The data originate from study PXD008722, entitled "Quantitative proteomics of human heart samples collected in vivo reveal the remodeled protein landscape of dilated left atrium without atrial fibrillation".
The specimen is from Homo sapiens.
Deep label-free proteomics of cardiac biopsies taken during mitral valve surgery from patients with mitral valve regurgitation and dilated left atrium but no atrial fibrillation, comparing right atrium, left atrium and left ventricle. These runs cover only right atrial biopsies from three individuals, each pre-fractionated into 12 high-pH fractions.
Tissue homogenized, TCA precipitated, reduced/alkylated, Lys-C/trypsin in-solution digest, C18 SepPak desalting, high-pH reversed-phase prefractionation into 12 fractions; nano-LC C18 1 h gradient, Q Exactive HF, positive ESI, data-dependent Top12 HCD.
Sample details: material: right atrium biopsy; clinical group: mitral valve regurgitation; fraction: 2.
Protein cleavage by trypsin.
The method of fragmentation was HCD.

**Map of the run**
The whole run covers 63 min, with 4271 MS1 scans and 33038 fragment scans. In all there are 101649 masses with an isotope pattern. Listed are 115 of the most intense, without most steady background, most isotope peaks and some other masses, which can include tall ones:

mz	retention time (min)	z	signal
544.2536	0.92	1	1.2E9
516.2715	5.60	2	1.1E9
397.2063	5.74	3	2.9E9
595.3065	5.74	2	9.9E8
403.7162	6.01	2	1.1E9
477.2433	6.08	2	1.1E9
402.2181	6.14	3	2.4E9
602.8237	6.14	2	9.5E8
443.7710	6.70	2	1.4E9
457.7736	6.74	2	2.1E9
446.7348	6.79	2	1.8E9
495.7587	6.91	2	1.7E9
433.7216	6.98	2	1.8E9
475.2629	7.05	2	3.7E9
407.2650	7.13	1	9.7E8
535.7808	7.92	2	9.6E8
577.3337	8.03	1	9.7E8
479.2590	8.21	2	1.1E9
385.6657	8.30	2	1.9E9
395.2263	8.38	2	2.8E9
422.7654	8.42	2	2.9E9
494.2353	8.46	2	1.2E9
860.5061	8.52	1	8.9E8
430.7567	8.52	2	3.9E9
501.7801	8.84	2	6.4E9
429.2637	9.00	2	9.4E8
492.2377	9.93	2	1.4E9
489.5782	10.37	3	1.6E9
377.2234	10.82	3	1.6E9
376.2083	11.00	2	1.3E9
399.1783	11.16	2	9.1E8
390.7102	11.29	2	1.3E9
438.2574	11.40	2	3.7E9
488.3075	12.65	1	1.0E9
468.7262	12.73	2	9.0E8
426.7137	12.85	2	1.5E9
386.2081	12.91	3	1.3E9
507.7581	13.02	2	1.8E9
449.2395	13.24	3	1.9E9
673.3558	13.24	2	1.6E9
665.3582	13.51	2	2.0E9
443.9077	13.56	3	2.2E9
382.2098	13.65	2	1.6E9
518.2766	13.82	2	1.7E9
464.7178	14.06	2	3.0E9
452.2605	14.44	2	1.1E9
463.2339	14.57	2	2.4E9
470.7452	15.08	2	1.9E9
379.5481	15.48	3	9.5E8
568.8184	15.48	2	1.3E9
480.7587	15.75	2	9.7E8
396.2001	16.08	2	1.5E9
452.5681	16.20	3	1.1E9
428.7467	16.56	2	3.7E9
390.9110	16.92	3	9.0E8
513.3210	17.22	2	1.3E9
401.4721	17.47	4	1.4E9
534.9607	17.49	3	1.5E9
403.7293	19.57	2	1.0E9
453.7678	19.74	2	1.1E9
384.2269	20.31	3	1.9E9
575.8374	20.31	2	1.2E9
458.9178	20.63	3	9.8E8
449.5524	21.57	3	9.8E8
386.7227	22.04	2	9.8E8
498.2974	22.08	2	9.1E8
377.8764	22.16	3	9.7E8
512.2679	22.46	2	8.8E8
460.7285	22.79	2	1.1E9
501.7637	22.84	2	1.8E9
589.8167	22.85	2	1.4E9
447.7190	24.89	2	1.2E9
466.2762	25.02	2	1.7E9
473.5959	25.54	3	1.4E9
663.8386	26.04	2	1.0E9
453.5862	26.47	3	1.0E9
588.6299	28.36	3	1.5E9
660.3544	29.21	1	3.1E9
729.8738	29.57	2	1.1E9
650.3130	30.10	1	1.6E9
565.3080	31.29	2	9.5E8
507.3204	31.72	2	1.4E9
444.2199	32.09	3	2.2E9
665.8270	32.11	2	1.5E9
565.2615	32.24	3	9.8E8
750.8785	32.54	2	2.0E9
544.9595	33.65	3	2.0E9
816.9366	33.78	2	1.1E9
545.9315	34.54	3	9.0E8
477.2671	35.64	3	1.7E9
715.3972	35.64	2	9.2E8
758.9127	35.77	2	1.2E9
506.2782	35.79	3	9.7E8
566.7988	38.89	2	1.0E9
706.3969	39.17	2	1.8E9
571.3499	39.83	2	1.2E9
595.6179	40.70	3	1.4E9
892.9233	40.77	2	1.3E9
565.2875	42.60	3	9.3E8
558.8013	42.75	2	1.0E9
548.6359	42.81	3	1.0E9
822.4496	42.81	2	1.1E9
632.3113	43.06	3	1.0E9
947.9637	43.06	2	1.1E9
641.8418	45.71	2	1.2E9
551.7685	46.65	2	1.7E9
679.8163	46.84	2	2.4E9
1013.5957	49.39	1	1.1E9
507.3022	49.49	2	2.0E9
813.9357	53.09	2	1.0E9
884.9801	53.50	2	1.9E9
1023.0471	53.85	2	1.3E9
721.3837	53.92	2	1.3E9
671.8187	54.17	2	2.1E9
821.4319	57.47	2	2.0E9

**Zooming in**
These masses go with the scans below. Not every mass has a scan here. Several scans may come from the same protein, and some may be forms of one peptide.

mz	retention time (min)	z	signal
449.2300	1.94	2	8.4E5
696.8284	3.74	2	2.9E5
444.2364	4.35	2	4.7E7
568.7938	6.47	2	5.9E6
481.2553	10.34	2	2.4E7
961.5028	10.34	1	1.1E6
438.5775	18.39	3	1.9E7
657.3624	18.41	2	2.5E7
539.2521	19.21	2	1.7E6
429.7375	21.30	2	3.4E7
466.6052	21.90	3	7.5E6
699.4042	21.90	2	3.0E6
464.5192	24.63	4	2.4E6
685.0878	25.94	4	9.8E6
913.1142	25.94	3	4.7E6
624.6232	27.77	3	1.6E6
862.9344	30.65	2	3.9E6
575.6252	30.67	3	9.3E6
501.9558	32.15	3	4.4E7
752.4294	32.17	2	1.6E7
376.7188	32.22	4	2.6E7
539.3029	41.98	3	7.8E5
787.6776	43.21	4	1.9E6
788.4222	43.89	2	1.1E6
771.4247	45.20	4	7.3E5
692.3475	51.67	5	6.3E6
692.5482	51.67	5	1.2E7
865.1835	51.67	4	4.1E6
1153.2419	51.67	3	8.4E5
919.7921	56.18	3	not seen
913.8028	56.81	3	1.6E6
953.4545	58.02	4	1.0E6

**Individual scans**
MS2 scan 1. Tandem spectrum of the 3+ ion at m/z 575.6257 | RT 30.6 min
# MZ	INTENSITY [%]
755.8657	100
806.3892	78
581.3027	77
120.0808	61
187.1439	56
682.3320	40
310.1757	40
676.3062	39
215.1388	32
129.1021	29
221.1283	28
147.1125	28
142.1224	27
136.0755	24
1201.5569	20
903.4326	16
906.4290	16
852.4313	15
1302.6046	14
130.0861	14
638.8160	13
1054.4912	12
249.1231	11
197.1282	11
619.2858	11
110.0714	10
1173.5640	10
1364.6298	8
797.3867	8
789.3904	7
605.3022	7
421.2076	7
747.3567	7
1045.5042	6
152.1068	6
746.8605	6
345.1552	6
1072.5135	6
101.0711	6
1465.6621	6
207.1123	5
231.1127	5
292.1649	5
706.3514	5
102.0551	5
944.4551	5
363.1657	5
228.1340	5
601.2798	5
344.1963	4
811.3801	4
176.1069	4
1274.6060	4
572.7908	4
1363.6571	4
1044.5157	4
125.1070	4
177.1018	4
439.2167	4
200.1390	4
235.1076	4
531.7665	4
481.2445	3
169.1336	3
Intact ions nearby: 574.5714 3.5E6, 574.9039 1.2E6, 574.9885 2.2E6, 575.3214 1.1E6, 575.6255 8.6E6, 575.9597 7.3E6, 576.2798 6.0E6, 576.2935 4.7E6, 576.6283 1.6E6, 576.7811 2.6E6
Proposed sequence: ITFSDVRPNQQEYK 0.99
Ion assignments: {"y12++": 755.8657, "y13++": 806.3892, "y9++": 581.3027, "F immonium": 120.0808, "a2": 187.1439, "y11++": 682.3320, "y2": 310.1757, "b2": 215.1388, "y1-H2O": 129.1021, "int(TF-CO)": 221.1283, "y1": 147.1125, "Y immonium": 136.0755, "y7": 906.4290, "y1-NH3": 130.0861, "y10++": 638.8160, "int(TF)": 249.1231, "b2-H2O": 197.1282, "y13-H2O++": 797.3867, "y3-H2O": 421.2076, "y12-NH3++": 747.3567, "y8-NH3": 1045.5042, "y12-H2O++": 746.8605, "Q immonium": 101.0711, "int(FS-CO)": 207.1123, "int(TF-H2O)": 231.1127, "y2-H2O": 292.1649, "E immonium": 102.0551, "b3-H2O": 344.1963, "y9-NH3++": 572.7908, "y11": 1363.6571, "y8-H2O": 1044.5157, "y3": 439.2167, "int(FS)": 235.1076, "y8++": 531.7665}

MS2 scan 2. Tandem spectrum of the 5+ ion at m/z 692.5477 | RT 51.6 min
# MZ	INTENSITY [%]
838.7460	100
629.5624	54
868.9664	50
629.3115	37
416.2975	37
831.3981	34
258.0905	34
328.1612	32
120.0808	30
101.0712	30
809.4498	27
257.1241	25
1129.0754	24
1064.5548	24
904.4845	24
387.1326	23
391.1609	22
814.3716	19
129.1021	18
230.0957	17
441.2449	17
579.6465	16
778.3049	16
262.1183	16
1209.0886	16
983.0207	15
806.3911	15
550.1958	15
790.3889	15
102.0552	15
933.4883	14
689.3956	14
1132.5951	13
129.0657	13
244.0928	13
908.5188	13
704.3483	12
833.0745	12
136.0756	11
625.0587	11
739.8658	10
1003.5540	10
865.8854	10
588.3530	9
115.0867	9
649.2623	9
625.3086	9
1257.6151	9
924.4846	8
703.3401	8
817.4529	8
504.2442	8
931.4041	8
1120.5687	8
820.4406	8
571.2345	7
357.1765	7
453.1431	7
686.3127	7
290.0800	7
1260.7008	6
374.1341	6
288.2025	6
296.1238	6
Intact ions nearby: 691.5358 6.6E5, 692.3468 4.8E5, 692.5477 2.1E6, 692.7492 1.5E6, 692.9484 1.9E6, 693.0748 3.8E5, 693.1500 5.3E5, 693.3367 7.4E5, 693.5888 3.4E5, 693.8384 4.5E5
Proposed sequence: GAQAIFNELPC[Carbamidomethyl]EYVEPHELKEVSQTGDLRK selected as M+1 0.98
Ion assignments: {"y21+++": 838.7460, "y15++": 868.9664, "y3": 416.2975, "b8": 831.3981, "int(PC[Carbamidomethyl])": 258.0905, "b4": 328.1612, "F immonium": 120.0808, "a2": 101.0712, "b3": 257.1241, "y19++": 1129.0754, "y18++": 1064.5548, "y8": 904.4845, "int(PC[Carbamidomethyl]E)": 387.1326, "int(FNE)": 391.1609, "b8-NH3": 814.3716, "y1-H2O": 129.1021, "int(PC[Carbamidomethyl]-CO)": 230.0957, "b5": 441.2449, "y15+++": 579.6465, "int(PC[Carbamidomethyl]EYVE)": 778.3049, "int(FN)": 262.1183, "y20++": 1209.0886, "y17++": 983.0207, "y20+++": 806.3911, "int(PC[Carbamidomethyl]EY)": 550.1958, "E immonium": 102.0552, "y16++": 933.4883, "y6": 689.3956, "y10": 1132.5951, "b2": 129.0657, "int(NE)": 244.0928, "Y immonium": 136.0756, "y9": 1003.5540, "int(PC[Carbamidomethyl]EYV)": 649.2623, "y21++": 1257.6151, "y16-H2O++": 924.4846, "y7": 817.4529, "int(IFNE)": 504.2442, "y19-NH3++": 1120.5687, "y14++": 820.4406, "int(NEL)": 357.1765, "int(C[Carbamidomethyl]EY)": 453.1431, "int(C[Carbamidomethyl]E)": 290.0800, "y11": 1260.7008}

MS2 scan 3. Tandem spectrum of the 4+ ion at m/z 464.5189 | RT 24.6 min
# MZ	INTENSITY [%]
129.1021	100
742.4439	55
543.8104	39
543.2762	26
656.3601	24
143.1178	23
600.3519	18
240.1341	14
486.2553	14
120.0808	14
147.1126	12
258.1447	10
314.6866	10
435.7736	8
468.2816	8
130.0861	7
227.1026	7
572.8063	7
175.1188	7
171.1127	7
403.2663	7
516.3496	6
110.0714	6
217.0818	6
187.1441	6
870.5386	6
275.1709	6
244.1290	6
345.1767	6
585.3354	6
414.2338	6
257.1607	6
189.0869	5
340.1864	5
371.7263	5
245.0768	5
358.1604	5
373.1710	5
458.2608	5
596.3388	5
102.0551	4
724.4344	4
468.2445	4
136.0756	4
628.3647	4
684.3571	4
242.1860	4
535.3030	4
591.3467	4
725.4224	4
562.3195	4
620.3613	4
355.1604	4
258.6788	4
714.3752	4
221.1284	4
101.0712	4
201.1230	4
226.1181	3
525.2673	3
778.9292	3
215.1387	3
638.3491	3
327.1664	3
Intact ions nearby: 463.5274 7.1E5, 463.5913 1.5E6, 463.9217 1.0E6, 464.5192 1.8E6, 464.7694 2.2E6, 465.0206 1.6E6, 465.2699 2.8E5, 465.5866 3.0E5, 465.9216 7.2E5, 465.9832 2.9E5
Proposed sequence: AVKDELLSEKPEIKQK 0.99
Ion assignments: {"y1-H2O": 129.1021, "y6": 742.4439, "y9++": 543.8104, "b5": 543.2762, "b6": 656.3601, "a2": 143.1178, "y10++": 600.3519, "int(KDEL)": 486.2553, "y1": 147.1126, "y2-NH3": 258.1447, "y5-NH3++": 314.6866, "y7++": 435.7736, "int(KPEI)": 468.2816, "y1-NH3": 130.0861, "int(PE)": 227.1026, "b2": 171.1127, "y3": 403.2663, "y4": 516.3496, "int(SE)": 217.0818, "y7": 870.5386, "y2": 275.1709, "int(KD)": 244.1290, "int(SEK)": 345.1767, "b4": 414.2338, "y2-H2O": 257.1607, "int(SE-CO)": 189.0869, "int(PEI)": 340.1864, "y6++": 371.7263, "int(DE)": 245.0768, "int(DEL)": 358.1604, "int(KDE)": 373.1710, "int(LSEK)": 458.2608, "int(PEIKQ)": 596.3388, "E immonium": 102.0551, "y6-H2O": 724.4344, "y5-NH3": 628.3647, "int(IK)": 242.1860, "y10-H2O++": 591.3467, "y6-NH3": 725.4224, "y14+++": 562.3195, "int(KDE-H2O)": 355.1604, "y4++": 258.6788, "Q immonium": 101.0712, "int(LS)": 201.1230, "b5-H2O": 525.2673, "y13++": 778.9292, "b6-H2O": 638.3491, "int(SEK-H2O)": 327.1664}

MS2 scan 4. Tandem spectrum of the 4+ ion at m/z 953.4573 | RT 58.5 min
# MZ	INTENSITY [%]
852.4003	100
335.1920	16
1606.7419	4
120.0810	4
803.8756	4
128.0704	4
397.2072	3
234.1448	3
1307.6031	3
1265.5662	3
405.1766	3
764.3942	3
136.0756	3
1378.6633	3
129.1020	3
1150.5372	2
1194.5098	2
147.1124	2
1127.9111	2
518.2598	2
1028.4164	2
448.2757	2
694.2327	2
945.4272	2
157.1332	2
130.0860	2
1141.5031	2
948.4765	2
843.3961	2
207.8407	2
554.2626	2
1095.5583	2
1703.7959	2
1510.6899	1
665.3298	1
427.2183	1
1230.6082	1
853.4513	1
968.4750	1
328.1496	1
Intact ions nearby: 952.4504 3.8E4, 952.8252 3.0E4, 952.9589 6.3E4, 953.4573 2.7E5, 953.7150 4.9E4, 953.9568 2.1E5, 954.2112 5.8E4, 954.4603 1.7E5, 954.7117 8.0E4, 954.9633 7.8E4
Proposed sequence: no peptide assigned

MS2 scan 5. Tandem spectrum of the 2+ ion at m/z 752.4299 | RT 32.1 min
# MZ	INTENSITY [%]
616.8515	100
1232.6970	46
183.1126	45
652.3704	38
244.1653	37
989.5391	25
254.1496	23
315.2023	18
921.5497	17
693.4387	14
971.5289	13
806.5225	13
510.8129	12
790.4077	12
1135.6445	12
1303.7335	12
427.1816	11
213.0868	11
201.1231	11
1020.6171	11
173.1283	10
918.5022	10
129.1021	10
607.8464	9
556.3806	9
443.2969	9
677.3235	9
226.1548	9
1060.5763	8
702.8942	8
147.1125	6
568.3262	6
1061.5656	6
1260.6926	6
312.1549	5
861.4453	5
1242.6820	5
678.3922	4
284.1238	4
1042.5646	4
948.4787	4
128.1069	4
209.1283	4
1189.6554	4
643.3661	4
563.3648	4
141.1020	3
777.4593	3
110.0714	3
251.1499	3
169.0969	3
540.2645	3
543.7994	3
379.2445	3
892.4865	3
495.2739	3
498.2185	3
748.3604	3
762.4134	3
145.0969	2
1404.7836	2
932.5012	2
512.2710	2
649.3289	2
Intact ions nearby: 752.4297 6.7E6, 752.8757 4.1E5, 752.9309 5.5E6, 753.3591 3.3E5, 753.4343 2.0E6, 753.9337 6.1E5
Proposed sequence: VTAPDVDLHLKAPK 0.99
Ion assignments: {"y11++": 616.8515, "y11": 1232.6970, "b2-H2O": 183.1126, "y12++": 652.3704, "y2": 244.1653, "b3-H2O": 254.1496, "y3": 315.2023, "y8": 921.5497, "y6": 693.4387, "y7": 806.5225, "y9++": 510.8129, "y10": 1135.6445, "y12": 1303.7335, "int(PDVD)": 427.1816, "int(PD)": 213.0868, "b2": 201.1231, "y9": 1020.6171, "a2": 173.1283, "y1-H2O": 129.1021, "y11-H2O++": 607.8464, "y5": 556.3806, "y4": 443.2969, "int(PDVDLH)": 677.3235, "y2-H2O": 226.1548, "y13++": 702.8942, "y1": 147.1125, "y10++": 568.3262, "b10": 1061.5656, "b12": 1260.6926, "int(PDV)": 312.1549, "b12-H2O": 1242.6820, "int(APD)": 284.1238, "b9": 948.4787, "b11": 1189.6554, "y12-H2O++": 643.3661, "int(AP-CO)": 141.1020, "H immonium": 110.0714, "int(LH)": 251.1499, "int(AP)": 169.0969, "int(PDVDL)": 540.2645, "int(HLK)": 379.2445, "y13": 1404.7836}

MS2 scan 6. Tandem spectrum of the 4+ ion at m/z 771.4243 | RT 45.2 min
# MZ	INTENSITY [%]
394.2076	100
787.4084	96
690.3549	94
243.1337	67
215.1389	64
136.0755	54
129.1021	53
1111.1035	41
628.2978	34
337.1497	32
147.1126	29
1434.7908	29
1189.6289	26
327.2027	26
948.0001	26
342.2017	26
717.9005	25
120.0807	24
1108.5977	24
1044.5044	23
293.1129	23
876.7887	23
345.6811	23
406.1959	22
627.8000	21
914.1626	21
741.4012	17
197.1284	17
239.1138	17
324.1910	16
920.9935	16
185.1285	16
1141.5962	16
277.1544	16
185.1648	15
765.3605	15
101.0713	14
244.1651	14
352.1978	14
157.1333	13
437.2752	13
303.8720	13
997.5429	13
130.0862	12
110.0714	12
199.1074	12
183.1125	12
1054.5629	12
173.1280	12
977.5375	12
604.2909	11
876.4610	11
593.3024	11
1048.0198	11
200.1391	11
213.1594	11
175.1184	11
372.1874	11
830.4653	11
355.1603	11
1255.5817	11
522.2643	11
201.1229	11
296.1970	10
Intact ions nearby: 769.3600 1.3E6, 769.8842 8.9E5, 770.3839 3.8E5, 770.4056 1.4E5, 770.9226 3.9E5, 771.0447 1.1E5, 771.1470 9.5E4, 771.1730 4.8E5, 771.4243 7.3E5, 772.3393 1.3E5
Proposed sequence: ELVLYEIPTKPGEKKDVSGPLPPAYSPR selected as M+2 0.90
Ion assignments: {"y7++": 394.2076, "y7": 787.4084, "y6": 690.3549, "b2": 243.1337, "a2": 215.1389, "Y immonium": 136.0755, "y21++": 1111.1035, "int(PTK)": 327.2027, "y18++": 948.0001, "b3": 342.2017, "int(YE)": 293.1129, "y6++": 345.6811, "int(LYE)": 406.1959, "b3-H2O": 324.1910, "y11": 1141.5962, "int(LY)": 277.1544, "int(LV-CO)": 185.1648, "b4-H2O": 437.2752, "y9": 997.5429, "int(PT)": 199.1074, "y10": 1054.5629, "y5": 593.3024, "int(LV)": 213.1594, "y1": 175.1184, "y4": 522.2643}

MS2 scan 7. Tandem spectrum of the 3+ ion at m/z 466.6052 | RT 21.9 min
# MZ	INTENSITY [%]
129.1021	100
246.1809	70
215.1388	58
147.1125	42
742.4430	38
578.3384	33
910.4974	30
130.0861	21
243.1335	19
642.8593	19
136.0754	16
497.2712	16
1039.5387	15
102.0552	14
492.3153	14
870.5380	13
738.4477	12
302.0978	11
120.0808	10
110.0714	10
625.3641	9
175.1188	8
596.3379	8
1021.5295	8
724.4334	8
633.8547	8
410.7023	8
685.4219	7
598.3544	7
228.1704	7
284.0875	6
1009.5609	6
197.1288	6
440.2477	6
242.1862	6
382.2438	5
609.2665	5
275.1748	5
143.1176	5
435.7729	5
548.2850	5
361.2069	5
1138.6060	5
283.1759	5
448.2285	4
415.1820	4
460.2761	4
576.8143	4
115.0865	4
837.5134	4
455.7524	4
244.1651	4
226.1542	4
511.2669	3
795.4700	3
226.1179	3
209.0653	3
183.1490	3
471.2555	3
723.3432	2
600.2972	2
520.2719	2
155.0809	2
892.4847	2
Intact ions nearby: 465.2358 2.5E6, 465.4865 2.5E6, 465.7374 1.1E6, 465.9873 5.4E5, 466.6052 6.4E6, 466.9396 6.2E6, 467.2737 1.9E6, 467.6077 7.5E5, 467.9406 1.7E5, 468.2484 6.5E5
Proposed sequence: LEGDLKGPKVDVK 0.99
Ion assignments: {"y1-H2O": 129.1021, "y2": 246.1809, "a2": 215.1388, "y1": 147.1125, "y7": 742.4430, "y11++": 578.3384, "y1-NH3": 130.0861, "b2": 243.1335, "y12++": 642.8593, "E immonium": 102.0552, "y9++": 492.3153, "y8": 870.5380, "int(EGD)": 302.0978, "y7-H2O": 724.4334, "y12-H2O++": 633.8547, "y6": 685.4219, "y2-H2O": 228.1704, "int(EGD-H2O)": 284.0875, "int(PKVD)": 440.2477, "int(LK)": 242.1862, "int(GPKV)": 382.2438, "y8++": 435.7729, "y3": 361.2069, "int(KGP)": 283.1759, "b4": 415.1820, "y4": 460.2761, "b11++": 576.8143, "int(PK)": 226.1542, "int(GP)": 155.0809}

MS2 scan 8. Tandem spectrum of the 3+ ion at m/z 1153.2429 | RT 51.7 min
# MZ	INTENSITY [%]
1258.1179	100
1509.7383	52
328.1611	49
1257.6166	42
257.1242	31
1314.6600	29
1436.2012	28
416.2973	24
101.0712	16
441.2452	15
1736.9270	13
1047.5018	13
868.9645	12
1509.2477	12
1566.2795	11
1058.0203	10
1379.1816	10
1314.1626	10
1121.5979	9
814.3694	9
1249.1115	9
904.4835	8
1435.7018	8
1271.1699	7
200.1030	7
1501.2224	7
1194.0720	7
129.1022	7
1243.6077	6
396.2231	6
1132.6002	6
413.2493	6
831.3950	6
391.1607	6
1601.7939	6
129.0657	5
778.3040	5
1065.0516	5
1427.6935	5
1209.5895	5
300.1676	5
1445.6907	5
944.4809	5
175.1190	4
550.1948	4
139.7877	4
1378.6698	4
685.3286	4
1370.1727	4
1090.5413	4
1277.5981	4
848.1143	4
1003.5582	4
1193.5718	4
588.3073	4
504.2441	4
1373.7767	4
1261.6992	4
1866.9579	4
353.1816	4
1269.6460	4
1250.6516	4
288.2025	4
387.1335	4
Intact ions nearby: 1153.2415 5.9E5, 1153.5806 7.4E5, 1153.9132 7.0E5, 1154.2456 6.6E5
Proposed sequence: GAQAIFNELPC[Carbamidomethyl]EYVEPHELKEVSQTGDLRK 0.99
Ion assignments: {"y21++ 13C": 1258.1179, "b4": 328.1611, "y21++": 1257.6166, "b3": 257.1242, "y22++ 13C": 1314.6600, "y3": 416.2973, "a2": 101.0712, "b5": 441.2452, "y15": 1736.9270, "y15++": 868.9645, "y25++": 1509.2477, "y23++ 13C": 1379.1816, "y22++": 1314.1626, "b8-NH3": 814.3694, "y21-NH3++": 1249.1115, "y8": 904.4835, "b25++": 1435.7018, "int(AQ)": 200.1030, "y1-H2O": 129.1022, "y10": 1132.6002, "a5": 413.2493, "b8": 831.3950, "int(FNE)": 391.1607, "b2": 129.0657, "int(PC[Carbamidomethyl]EYVE)": 778.3040, "a4": 300.1676, "b9": 944.4809, "int(PC[Carbamidomethyl]EY)": 550.1948, "y23++": 1378.6698, "b7-NH3": 685.3286, "y23-NH3++": 1370.1727, "b22++": 1277.5981, "y9": 1003.5582, "b6": 588.3073, "int(IFNE)": 504.2441, "y12": 1373.7767, "int(PC[Carbamidomethyl]E)": 387.1335}

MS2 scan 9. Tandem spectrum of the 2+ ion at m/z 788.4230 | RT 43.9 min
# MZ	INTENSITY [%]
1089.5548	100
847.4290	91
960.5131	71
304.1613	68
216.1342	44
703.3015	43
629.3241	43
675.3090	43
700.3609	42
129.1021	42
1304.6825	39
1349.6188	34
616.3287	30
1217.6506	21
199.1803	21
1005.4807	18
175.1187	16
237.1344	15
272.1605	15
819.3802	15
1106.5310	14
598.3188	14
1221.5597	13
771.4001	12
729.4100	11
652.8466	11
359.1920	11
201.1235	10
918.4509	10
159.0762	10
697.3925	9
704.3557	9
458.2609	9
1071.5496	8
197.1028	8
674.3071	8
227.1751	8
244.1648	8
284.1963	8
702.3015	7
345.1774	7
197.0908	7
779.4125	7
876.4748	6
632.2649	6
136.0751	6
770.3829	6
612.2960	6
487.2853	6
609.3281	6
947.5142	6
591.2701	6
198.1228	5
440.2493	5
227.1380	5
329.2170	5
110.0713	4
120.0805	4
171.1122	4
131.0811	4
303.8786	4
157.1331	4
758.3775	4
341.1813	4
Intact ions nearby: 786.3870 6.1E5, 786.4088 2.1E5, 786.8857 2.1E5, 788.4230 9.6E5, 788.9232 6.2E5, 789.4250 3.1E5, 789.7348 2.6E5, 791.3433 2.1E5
Proposed sequence: SAISKEIFAPLDER 0.99
Ion assignments: {"y9": 1089.5548, "y7": 847.4290, "y8": 960.5131, "y2": 304.1613, "int(SK)": 216.1342, "y5": 629.3241, "y6": 700.3609, "y11": 1304.6825, "b6": 616.3287, "y10": 1217.6506, "y1": 175.1187, "b3": 272.1605, "b6-H2O": 598.3188, "b7": 729.4100, "y11++": 652.8466, "b4": 359.1920, "int(IS)": 201.1235, "b2": 159.0762, "int(ISKE)": 458.2609, "y9-H2O": 1071.5496, "a3": 244.1648, "int(SKE)": 345.1774, "precursor-H2O++": 779.4125, "b8": 876.4748, "y5-NH3": 612.2960, "b5": 487.2853, "y10++": 609.3281, "b9": 947.5142, "int(SK-H2O)": 198.1228, "int(ISK)": 329.2170, "F immonium": 120.0805, "a2": 131.0811, "b4-H2O": 341.1813}

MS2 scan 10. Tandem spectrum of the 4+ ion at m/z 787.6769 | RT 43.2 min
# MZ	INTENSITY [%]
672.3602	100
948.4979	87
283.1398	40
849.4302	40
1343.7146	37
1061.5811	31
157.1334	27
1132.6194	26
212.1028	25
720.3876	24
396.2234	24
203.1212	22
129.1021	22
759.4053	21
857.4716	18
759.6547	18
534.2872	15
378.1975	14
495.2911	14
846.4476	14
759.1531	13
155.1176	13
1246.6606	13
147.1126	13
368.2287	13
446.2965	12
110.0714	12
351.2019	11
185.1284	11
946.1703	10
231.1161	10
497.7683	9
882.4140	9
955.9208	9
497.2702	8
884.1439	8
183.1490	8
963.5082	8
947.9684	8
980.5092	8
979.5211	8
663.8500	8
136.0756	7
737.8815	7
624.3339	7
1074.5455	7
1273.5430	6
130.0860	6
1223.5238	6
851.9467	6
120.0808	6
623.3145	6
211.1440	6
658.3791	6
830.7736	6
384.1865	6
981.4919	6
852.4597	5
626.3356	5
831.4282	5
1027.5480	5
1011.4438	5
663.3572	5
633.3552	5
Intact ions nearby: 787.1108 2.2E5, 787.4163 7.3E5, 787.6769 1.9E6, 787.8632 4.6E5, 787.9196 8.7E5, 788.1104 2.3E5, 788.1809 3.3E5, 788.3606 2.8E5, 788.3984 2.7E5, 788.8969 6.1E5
Proposed sequence: LPTGQISGPEIKGGLKGSEVGFHGAAPDISVK selected as M+1 0.90
Ion assignments: {"y1-H2O": 129.1021, "y31++++ 13C": 759.4053, "y9": 857.4716, "y31++++ 13C2": 759.6547, "y26+++": 846.4476, "y31++++": 759.1531, "y1": 147.1126, "y4": 446.2965, "H immonium": 110.0714, "b4-H2O": 351.2019, "y10++": 497.7683, "b5": 497.2702, "y27+++": 884.1439, "a2": 183.1490, "y20++": 963.5082, "b10": 980.5092, "y30+++": 979.5211, "y1-NH3": 130.0860, "F immonium": 120.0808, "b2": 211.1440, "y6": 658.3791, "y21++": 1027.5480}

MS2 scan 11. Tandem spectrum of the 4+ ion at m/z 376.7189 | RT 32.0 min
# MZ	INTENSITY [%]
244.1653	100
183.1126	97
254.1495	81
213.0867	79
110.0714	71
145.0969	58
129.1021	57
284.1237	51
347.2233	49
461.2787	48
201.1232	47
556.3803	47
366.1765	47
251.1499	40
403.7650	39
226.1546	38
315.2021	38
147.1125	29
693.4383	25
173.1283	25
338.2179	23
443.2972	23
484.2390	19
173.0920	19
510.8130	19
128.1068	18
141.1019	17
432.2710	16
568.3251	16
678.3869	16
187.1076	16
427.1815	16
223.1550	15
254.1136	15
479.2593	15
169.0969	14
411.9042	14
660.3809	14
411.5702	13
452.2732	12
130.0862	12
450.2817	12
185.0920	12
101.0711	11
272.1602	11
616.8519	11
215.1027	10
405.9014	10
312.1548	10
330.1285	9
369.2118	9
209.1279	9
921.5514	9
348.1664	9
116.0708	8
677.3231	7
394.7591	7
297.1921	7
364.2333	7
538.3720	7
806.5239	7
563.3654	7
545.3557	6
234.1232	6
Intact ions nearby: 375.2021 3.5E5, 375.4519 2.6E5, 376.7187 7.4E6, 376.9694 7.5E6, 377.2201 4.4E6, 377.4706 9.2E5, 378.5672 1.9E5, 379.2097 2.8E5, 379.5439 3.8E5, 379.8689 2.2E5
The same neutral mass as scan 5, in a different charge state and at about the same time. Recurring here: that scan's y4, y5, y6, y7, y8, y9++, y10++ and y11++.
Proposed sequence: VTAPDVDLHLKAPK 0.99
Ion assignments: {"y2": 244.1653, "b2-H2O": 183.1126, "b3-H2O": 254.1495, "int(PD)": 213.0867, "H immonium": 110.0714, "int(TA-CO)": 145.0969, "y1-H2O": 129.1021, "int(APD)": 284.1237, "y6++": 347.2233, "y8++": 461.2787, "b2": 201.1232, "y5": 556.3803, "int(DLH)": 366.1765, "int(LH)": 251.1499, "y7++": 403.7650, "y2-H2O": 226.1546, "y3": 315.2021, "y1": 147.1125, "y6": 693.4383, "a2": 173.1283, "y4": 443.2972, "b5": 484.2390, "int(TA)": 173.0920, "y9++": 510.8130, "int(AP-CO)": 141.1019, "y10++": 568.3251, "int(DV-CO)": 187.1076, "int(PDVD)": 427.1815, "int(LH-CO)": 223.1550, "int(DLHL)": 479.2593, "int(AP)": 169.0969, "y11+++ 13C": 411.9042, "y11+++": 411.5702, "y8-H2O++": 452.2732, "y1-NH3": 130.0862, "int(HLKA)": 450.2817, "int(PD-CO)": 185.0920, "b3": 272.1602, "y11++": 616.8519, "int(DV)": 215.1027, "int(PDV)": 312.1548, "int(DVD)": 330.1285, "b4": 369.2118, "y8": 921.5514, "int(PDVDLH)": 677.3231, "y3-H2O": 297.1921, "int(LHL)": 364.2333, "y7": 806.5239}

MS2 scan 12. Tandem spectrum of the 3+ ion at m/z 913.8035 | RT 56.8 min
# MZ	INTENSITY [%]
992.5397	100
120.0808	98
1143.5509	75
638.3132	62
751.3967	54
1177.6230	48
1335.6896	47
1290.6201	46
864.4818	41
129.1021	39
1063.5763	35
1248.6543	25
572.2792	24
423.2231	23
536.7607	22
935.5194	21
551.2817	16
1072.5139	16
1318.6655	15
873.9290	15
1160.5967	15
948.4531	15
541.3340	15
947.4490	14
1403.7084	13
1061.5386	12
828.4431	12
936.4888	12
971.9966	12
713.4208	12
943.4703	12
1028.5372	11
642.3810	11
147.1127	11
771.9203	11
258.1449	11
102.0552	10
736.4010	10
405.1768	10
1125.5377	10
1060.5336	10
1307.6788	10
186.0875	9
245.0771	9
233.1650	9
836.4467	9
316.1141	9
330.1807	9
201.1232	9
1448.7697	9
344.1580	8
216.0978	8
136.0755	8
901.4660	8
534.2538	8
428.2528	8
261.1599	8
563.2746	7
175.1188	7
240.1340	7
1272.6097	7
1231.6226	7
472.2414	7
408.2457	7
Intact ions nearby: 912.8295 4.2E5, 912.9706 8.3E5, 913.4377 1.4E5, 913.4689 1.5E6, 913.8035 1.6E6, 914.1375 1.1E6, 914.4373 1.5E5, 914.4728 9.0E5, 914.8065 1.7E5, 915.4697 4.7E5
Proposed sequence: LGEKLTADDEAFLSANAGAILSQFEK selected as M+1 0.99
Ion assignments: {"y9": 992.5397, "F immonium": 120.0808, "b11": 1143.5509, "y5": 638.3132, "y6": 751.3967, "y11": 1177.6230, "y13": 1335.6896, "b12": 1290.6201, "y7": 864.4818, "y1-H2O": 129.1021, "y10": 1063.5763, "y12": 1248.6543, "b11++": 572.2792, "y3": 423.2231, "b10++": 536.7607, "y8": 935.5194, "y4": 551.2817, "b10": 1072.5139, "y13-NH3": 1318.6655, "b17++": 873.9290, "y11-NH3": 1160.5967, "b5": 541.3340, "b13": 1403.7084, "b8": 828.4431, "b7": 713.4208, "b9": 943.4703, "b6": 642.3810, "y1": 147.1127, "y2-H2O": 258.1449, "E immonium": 102.0552, "int(QFE)": 405.1768, "b11-H2O": 1125.5377, "int(AN)": 186.0875, "int(DE)": 245.0771, "int(FL-CO)": 233.1650, "int(DEA)": 316.1141, "int(LS)": 201.1232, "y14": 1448.7697, "int(SANA)": 344.1580, "int(SQ)": 216.0978, "y4-NH3": 534.2538, "b4": 428.2528, "int(FL)": 261.1599, "b11-H2O++": 563.2746, "b12-H2O": 1272.6097, "y12-NH3": 1231.6226, "b9++": 472.2414}

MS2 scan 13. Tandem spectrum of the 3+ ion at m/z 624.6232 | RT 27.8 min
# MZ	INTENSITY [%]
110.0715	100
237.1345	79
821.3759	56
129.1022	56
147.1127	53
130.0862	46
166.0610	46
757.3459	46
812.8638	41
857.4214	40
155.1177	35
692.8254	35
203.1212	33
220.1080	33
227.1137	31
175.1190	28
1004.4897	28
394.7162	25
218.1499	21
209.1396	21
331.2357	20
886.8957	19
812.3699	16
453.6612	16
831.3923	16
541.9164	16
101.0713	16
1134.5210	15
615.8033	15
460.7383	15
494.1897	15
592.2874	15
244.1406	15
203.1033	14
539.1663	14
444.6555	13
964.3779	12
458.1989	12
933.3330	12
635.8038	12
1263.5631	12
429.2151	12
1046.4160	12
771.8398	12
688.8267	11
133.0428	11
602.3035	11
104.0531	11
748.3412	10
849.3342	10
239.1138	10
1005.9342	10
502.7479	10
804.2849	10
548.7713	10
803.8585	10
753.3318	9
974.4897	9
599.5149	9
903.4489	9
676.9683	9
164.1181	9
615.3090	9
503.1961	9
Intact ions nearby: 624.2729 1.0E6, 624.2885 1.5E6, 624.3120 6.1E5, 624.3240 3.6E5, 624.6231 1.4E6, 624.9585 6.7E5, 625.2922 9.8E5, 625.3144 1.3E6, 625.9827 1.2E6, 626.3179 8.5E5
Proposed sequence: VMQENSSSFSDLSERR 0.99
Ion assignments: {"y14++": 821.3759, "y13++": 757.3459, "y14-NH3++": 812.8638, "y12++": 692.8254, "a2": 203.1212, "y1": 175.1190, "y15++": 886.8957, "y14-H2O++": 812.3699, "Q immonium": 101.0713, "y10++": 592.2874, "y11++": 635.8038, "M immonium": 104.0531, "y13-H2O++": 748.3412, "y9++": 548.7713}

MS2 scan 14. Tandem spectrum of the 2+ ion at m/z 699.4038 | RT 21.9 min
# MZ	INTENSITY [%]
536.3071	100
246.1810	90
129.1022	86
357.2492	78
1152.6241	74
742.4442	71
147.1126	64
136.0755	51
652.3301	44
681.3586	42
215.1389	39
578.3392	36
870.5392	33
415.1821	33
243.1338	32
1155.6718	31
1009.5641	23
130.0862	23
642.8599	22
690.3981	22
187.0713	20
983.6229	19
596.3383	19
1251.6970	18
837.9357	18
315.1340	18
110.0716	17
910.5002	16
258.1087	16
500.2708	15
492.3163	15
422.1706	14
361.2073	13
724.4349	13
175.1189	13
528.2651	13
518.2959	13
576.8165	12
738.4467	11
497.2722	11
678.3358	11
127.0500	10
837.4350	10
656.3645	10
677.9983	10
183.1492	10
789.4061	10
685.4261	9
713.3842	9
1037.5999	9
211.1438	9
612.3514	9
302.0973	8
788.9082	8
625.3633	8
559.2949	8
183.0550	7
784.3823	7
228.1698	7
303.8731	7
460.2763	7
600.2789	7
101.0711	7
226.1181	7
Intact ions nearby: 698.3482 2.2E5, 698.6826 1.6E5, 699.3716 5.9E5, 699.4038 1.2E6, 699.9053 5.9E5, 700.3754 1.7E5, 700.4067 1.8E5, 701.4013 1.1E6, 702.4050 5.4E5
The same neutral mass as scan 7, in a different charge state and at about the same time. Shared peaks include scan 7's y3, y4, y6, y7, y8, y9++, y11++ and y12++.
Proposed sequence: LEGDLKGPKVDVK 0.99
Ion assignments: {"y2": 246.1810, "y1-H2O": 129.1022, "b11": 1152.6241, "y7": 742.4442, "y1": 147.1126, "a2": 215.1389, "y11++": 578.3392, "y8": 870.5392, "b4": 415.1821, "b2": 243.1338, "y11": 1155.6718, "y1-NH3": 130.0862, "y12++": 642.8599, "precursor-H2O++": 690.3981, "int(EG)": 187.0713, "y9": 983.6229, "b12": 1251.6970, "a5": 500.2708, "y9++": 492.3163, "y3": 361.2073, "y7-H2O": 724.4349, "b5": 528.2651, "b11++": 576.8165, "b6": 656.3645, "y6": 685.4261, "b7": 713.3842, "b10": 1037.5999, "int(EGD)": 302.0973, "y2-H2O": 228.1698, "y4": 460.2763}

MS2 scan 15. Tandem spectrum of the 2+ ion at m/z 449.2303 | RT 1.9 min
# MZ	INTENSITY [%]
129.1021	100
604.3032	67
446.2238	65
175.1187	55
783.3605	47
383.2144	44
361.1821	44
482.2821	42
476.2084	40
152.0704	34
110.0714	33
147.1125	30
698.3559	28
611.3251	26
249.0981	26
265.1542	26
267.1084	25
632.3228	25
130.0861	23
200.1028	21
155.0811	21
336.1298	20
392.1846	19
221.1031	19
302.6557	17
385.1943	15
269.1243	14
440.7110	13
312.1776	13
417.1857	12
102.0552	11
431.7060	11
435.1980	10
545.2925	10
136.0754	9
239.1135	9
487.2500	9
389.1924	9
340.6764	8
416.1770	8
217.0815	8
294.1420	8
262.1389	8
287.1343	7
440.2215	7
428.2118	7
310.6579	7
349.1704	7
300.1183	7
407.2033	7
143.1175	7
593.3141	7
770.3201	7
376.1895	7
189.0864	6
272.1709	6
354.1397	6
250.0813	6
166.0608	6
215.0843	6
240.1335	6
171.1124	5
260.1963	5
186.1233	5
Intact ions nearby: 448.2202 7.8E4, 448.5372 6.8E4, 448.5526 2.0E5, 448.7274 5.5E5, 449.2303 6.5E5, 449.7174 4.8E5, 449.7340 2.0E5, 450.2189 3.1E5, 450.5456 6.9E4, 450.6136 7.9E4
Proposed sequence: KDDGVAHR 0.98
Ion assignments: {"y1": 175.1187, "y3": 383.2144, "y4": 482.2821, "H immonium": 110.0714, "y2": 312.1776, "b4": 416.1770, "precursor-H2O++": 440.2215}
Another precursor seems to contribute: EHSVPSDK, 2+, precursor 449.72. Ions: y1 147.1125, y2 262.1389, b2 267.1084, y3 349.1704, b3 354.1397, y4 446.2238, y5 545.2925, y6 632.3228

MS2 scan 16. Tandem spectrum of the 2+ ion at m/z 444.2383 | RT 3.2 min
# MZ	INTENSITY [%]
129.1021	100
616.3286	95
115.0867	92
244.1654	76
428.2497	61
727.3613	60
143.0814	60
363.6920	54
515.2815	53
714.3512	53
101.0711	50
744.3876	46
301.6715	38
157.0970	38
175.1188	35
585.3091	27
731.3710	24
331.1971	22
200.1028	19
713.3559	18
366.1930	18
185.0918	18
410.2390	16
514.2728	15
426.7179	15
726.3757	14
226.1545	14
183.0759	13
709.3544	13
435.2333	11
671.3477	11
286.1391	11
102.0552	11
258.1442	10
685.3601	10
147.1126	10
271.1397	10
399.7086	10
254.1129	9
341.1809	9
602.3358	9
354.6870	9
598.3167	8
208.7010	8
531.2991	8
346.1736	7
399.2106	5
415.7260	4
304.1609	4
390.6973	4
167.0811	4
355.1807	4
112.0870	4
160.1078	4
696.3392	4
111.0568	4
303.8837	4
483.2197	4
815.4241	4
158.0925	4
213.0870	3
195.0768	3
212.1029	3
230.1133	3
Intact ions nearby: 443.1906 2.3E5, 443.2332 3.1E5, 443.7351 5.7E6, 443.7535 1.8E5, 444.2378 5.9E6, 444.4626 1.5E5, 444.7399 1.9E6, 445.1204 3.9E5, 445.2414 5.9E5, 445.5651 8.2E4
Proposed sequence: GVEAARER 0.99
Ion assignments: {"a2": 129.1021, "y6-NH3": 714.3512, "y5++": 301.6715, "b2": 157.0970, "y1": 175.1188, "y5-NH3": 585.3091, "y6": 731.3710, "b7": 713.3559, "y6++": 366.1930, "y4-NH3": 514.2728, "precursor-H2O++": 435.2333, "b3": 286.1391, "E immonium": 102.0552, "a3": 258.1442, "a7": 685.3601, "y5": 602.3358, "y4": 531.2991, "y7++": 415.7260, "y2": 304.1609, "R-NH3 immonium": 112.0870, "y1-NH3": 158.0925}

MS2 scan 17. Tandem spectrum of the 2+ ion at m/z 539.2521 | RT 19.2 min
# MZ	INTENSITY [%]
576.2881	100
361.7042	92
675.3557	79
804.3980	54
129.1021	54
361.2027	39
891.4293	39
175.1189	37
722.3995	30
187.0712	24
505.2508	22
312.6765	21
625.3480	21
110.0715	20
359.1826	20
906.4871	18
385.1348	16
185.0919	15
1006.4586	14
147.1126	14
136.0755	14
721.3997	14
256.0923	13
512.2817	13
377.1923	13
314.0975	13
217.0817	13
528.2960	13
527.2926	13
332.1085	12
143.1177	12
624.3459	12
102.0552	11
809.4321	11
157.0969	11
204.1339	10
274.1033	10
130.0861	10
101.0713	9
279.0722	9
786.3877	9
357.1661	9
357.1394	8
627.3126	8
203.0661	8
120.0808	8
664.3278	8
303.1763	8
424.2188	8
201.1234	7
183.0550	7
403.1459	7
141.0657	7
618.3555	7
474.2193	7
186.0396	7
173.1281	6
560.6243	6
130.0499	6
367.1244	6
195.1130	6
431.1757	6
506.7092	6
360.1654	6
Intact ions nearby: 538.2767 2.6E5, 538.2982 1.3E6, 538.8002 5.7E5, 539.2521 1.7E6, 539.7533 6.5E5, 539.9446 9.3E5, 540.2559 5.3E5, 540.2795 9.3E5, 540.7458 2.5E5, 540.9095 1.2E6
Proposed sequence: ESDIGWSGAR 0.50; or anything else 0.50
Ion assignments: {"y5": 576.2881, "y1": 175.1189, "b3-H2O": 314.0975, "b2": 217.0817, "b3": 332.1085, "a1": 102.0552, "y3": 303.1763}

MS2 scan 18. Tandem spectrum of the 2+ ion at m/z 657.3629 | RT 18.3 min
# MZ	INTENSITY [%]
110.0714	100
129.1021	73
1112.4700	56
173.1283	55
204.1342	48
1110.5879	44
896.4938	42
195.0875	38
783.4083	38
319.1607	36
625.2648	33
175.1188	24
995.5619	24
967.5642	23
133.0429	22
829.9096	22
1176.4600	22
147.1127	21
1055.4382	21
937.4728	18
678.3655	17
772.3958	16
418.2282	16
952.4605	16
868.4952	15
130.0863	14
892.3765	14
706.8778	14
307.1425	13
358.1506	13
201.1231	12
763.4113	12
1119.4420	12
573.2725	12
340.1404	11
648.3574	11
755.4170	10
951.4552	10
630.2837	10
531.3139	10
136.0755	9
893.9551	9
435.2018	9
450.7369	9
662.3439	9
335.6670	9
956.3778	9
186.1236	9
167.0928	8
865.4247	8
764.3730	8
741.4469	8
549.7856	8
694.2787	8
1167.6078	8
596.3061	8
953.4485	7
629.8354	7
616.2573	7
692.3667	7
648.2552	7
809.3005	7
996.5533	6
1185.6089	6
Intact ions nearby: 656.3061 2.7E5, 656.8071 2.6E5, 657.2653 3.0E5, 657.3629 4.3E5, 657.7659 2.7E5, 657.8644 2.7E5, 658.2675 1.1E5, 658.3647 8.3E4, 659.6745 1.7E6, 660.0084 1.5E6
Proposed sequence: NRSNTPILVDGK 0.99
Ion assignments: {"y1-H2O": 129.1021, "y2": 204.1342, "b10": 1110.5879, "b8": 896.4938, "b7": 783.4083, "y3": 319.1607, "b9": 995.5619, "a9": 967.5642, "y1": 147.1127, "y4": 418.2282, "a8": 868.4952, "y1-NH3": 130.0863, "b5": 573.2725, "precursor-H2O++": 648.3574, "a7": 755.4170, "y5": 531.3139, "b6++": 335.6670, "y2-H2O": 186.1236, "y7": 741.4469, "b11": 1167.6078}

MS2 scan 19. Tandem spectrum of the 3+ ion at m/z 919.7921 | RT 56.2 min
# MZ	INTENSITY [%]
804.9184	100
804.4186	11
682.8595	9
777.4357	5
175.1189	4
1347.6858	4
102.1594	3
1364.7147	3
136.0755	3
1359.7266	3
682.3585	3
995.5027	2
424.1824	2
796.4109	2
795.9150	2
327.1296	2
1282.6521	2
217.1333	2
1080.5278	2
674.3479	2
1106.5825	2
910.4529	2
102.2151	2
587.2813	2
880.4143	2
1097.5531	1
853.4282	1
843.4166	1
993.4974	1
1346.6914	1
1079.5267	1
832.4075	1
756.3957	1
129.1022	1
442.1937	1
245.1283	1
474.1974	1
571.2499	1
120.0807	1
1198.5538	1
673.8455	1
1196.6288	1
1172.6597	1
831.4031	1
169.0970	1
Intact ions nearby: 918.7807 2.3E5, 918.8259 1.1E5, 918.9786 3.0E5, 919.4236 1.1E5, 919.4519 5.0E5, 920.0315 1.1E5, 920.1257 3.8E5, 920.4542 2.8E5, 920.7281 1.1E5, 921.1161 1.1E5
Proposed sequence: GINDSKDLPEEYLSSIYEEIEGKK selected as M+1 0.60; or anything else 0.40
Ion assignments: {"Y immonium": 136.0755, "y8": 995.5027, "y11": 1282.6521, "b8": 843.4166, "y1-H2O": 129.1022, "b11": 1198.5538}

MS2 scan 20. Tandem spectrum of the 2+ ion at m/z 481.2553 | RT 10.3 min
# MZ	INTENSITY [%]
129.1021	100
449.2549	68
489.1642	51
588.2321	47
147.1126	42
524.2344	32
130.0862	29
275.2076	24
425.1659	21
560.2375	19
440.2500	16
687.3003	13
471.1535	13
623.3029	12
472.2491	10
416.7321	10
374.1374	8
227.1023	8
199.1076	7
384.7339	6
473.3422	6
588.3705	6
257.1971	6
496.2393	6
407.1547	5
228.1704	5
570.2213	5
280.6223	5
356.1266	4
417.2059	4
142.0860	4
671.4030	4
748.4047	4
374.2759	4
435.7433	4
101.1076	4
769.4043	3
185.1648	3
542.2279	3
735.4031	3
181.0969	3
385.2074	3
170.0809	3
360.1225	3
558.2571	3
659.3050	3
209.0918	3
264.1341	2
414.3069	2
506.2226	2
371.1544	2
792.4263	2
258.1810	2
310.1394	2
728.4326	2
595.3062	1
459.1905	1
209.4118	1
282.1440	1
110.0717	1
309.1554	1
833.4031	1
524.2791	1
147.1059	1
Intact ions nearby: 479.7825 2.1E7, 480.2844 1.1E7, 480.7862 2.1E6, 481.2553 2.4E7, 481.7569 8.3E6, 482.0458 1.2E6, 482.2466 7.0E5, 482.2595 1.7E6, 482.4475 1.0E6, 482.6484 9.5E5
Proposed sequence: DVPM[Oxidation]VEKK 0.98
Ion assignments: {"y1-H2O": 129.1021, "precursor-CH4SO++": 449.2549, "y1": 147.1126, "y1-NH3": 130.0862, "y2": 275.2076, "b6": 687.3003, "b6-CH4SO": 623.3029, "precursor-H2O++": 472.2491, "y2-H2O": 257.1971, "K immonium": 101.1076, "b5": 558.2571, "a6": 659.3050, "y2-NH3": 258.1810, "b4": 459.1905}

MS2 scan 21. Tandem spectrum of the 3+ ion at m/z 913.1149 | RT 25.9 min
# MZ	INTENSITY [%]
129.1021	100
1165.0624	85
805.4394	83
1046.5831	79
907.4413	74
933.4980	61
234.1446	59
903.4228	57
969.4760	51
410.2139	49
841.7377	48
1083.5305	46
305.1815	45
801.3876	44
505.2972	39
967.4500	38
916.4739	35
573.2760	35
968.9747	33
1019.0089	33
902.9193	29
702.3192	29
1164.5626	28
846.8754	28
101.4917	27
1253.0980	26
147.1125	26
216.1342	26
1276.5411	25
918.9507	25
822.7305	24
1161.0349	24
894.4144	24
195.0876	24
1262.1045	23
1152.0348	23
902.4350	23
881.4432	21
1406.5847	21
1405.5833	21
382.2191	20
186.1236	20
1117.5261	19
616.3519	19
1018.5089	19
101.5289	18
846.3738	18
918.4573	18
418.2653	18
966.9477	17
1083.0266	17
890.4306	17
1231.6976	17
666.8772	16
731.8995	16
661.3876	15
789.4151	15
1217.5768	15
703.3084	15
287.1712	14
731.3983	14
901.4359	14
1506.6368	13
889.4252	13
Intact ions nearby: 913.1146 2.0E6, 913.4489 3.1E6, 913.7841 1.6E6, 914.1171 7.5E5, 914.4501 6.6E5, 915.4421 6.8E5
Proposed sequence: SKGHYEVTGSDDETGKLQGSGVSLASK 0.99
Ion assignments: {"y1-H2O": 129.1021, "y9": 805.4394, "y11": 1046.5831, "precursor-NH3+++": 907.4413, "y10": 933.4980, "y2": 234.1446, "b17++ 13C": 903.4228, "y20++ 13C": 969.4760, "b4": 410.2139, "y3": 305.1815, "b7": 801.3876, "y5": 505.2972, "b18++ 13C": 967.4500, "y10-NH3": 916.4739, "b5": 573.2760, "y20++": 968.9747, "y21++ 13C": 1019.0089, "b17++": 902.9193, "b6": 702.3192, "y23++": 1164.5626, "b16++ 13C": 846.8754, "y25-NH3++": 1253.0980, "y1": 147.1125, "b2": 216.1342, "b12": 1276.5411, "y19++ 13C": 918.9507, "b17-NH3++": 894.4144, "int(GH)": 195.0876, "b8": 902.4350, "b13 13C": 1406.5847, "b13": 1405.5833, "a4": 382.2191, "int(KG)": 186.1236, "y13++": 616.3519, "y21++": 1018.5089, "b16++": 846.3738, "y19++": 918.4573, "y4": 418.2653, "b18++": 966.9477, "y22++": 1083.0266, "y13": 1231.6976, "y14++": 666.8772, "y15++ 13C": 731.8995, "y7": 661.3876, "y3-H2O": 287.1712, "y15++": 731.3983, "b14": 1506.6368}

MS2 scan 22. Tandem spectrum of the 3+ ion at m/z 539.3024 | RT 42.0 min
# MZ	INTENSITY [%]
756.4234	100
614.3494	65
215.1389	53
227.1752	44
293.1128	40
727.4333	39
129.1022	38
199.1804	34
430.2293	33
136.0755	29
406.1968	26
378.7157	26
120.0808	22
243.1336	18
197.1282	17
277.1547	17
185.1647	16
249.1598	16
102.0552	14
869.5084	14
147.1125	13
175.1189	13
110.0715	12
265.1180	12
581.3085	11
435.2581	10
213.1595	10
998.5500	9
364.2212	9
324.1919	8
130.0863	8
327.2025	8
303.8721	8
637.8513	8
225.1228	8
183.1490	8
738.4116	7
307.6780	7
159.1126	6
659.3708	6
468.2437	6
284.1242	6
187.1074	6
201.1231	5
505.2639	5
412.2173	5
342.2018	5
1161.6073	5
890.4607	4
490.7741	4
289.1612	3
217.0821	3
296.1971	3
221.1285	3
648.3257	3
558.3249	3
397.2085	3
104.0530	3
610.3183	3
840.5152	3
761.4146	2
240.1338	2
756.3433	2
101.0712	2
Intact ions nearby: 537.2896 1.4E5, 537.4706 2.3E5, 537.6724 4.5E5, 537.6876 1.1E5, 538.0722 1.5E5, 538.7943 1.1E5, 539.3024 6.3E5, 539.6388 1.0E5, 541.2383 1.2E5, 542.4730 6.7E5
Proposed sequence: ELVLYEIPTKPGEK 0.99
Ion assignments: {"y7": 756.4234, "a2": 215.1389, "int(YE)": 293.1128, "y1-H2O": 129.1022, "y4": 430.2293, "Y immonium": 136.0755, "int(LYE)": 406.1968, "y7++": 378.7157, "b2": 243.1336, "int(LY)": 277.1547, "int(LV-CO)": 185.1647, "int(LY-CO)": 249.1598, "a1": 102.0552, "y8": 869.5084, "y1": 147.1125, "int(YE-CO)": 265.1180, "y10++": 581.3085, "y8++": 435.2581, "int(LV)": 213.1595, "y9": 998.5500, "b3-H2O": 324.1919, "y1-NH3": 130.0863, "int(PTK)": 327.2025, "y11++": 637.8513, "b2-H2O": 225.1228, "y7-H2O": 738.4116, "y6": 659.3708, "int(PGE)": 284.1242, "int(VLYE)": 505.2639, "y4-H2O": 412.2173, "b3": 342.2018, "y10": 1161.6073, "y9-H2O++": 490.7741, "y5": 558.3249, "int(PTKPGE)": 610.3183}

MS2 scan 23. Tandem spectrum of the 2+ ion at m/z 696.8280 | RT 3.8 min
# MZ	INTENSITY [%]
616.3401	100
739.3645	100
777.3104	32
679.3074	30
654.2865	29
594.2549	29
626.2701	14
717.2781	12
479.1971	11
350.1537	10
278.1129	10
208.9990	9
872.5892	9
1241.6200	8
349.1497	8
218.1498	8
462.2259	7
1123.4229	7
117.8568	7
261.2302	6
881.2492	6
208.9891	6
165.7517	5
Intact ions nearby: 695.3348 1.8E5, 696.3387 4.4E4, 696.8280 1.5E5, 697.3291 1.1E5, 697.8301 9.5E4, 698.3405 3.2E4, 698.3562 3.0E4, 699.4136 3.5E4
Proposed sequence: unknown

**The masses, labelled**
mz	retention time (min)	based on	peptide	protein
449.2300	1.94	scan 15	KDDGVAHR	SLC14A2
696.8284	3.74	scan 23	unknown	-
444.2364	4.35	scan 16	GVEAARER	GPI
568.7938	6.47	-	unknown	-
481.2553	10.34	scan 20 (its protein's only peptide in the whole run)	DVPM[Oxidation]VEKK	AP3D1 (rests on one peptide)
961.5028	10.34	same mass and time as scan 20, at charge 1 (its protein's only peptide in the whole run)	DVPM[Oxidation]VEKK	AP3D1 (rests on one peptide)
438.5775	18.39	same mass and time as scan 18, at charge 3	NRSNTPILVDGK	GPI
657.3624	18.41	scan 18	NRSNTPILVDGK	GPI
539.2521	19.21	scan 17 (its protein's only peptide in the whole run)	ESDIGWSGAR (uncertain)	ASTN2, if the peptide is right (rests on one peptide)
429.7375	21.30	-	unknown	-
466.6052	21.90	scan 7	LEGDLKGPKVDVK	AHNAK
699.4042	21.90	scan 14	LEGDLKGPKVDVK	AHNAK
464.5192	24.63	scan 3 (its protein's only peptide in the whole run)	AVKDELLSEKPEIKQK	NFIB (rests on one peptide)
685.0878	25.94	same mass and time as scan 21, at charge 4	SKGHYEVTGSDDETGKLQGSGVSLASK	AHNAK
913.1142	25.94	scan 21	SKGHYEVTGSDDETGKLQGSGVSLASK	AHNAK
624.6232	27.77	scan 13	VMQENSSSFSDLSERR	MYPN
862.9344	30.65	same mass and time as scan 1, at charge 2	ITFSDVRPNQQEYK	MYPN
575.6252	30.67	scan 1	ITFSDVRPNQQEYK	MYPN
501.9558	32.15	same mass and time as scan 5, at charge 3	VTAPDVDLHLKAPK	AHNAK
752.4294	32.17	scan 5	VTAPDVDLHLKAPK	AHNAK
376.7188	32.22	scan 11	VTAPDVDLHLKAPK	AHNAK
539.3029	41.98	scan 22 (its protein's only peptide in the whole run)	ELVLYEIPTKPGEK	VARS2 (rests on one peptide)
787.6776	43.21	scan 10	LPTGQISGPEIKGGLKGSEVGFHGAAPDISVK selected as M+1	AHNAK
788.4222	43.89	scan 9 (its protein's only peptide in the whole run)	SAISKEIFAPLDER	STXBP6 (rests on one peptide)
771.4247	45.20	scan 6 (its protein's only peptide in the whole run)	ELVLYEIPTKPGEKKDVSGPLPPAYSPR selected as M+2	VARS2 (rests on one peptide)
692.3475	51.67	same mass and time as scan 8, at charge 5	GAQAIFNELPC[Carbamidomethyl]EYVEPHELKEVSQTGDLRK	AASS
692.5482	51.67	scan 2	GAQAIFNELPC[Carbamidomethyl]EYVEPHELKEVSQTGDLRK selected as M+1	AASS
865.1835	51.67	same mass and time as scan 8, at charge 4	GAQAIFNELPC[Carbamidomethyl]EYVEPHELKEVSQTGDLRK	AASS
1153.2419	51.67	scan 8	GAQAIFNELPC[Carbamidomethyl]EYVEPHELKEVSQTGDLRK	AASS
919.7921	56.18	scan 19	GINDSKDLPEEYLSSIYEEIEGKK selected as M+1 (uncertain)	ARFGEF2, if the peptide is right
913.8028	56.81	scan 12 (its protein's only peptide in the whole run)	LGEKLTADDEAFLSANAGAILSQFEK selected as M+1	LZIC (rests on one peptide)
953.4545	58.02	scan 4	unknown	-

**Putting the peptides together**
- Scans 1 and 13: 2 peptides of Myopalladin (MYPN, Q86TC9). These scans cover residues 191-206 and 891-904 of its 1320 residues.
- Scans 5, 7, 10, 11, 14 and 21: 4 peptides of Neuroblast differentiation-associated protein AHNAK (AHNAK, Q09666). These scans cover residues 4544-4556, 4916-4929, 5513-5544 and 5832-5858 of its 5890 residues.
- Scans 6 and 22: 2 peptides of Valine--tRNA ligase, mitochondrial (VARS2, Q5ST30). These scans cover residues 80-107 of its 1063 residues.
- Scans 16 and 18: 2 peptides of Glucose-6-phosphate isomerase (GPI, P06744). These scans cover residues 76-83 and 105-116 of its 558 residues.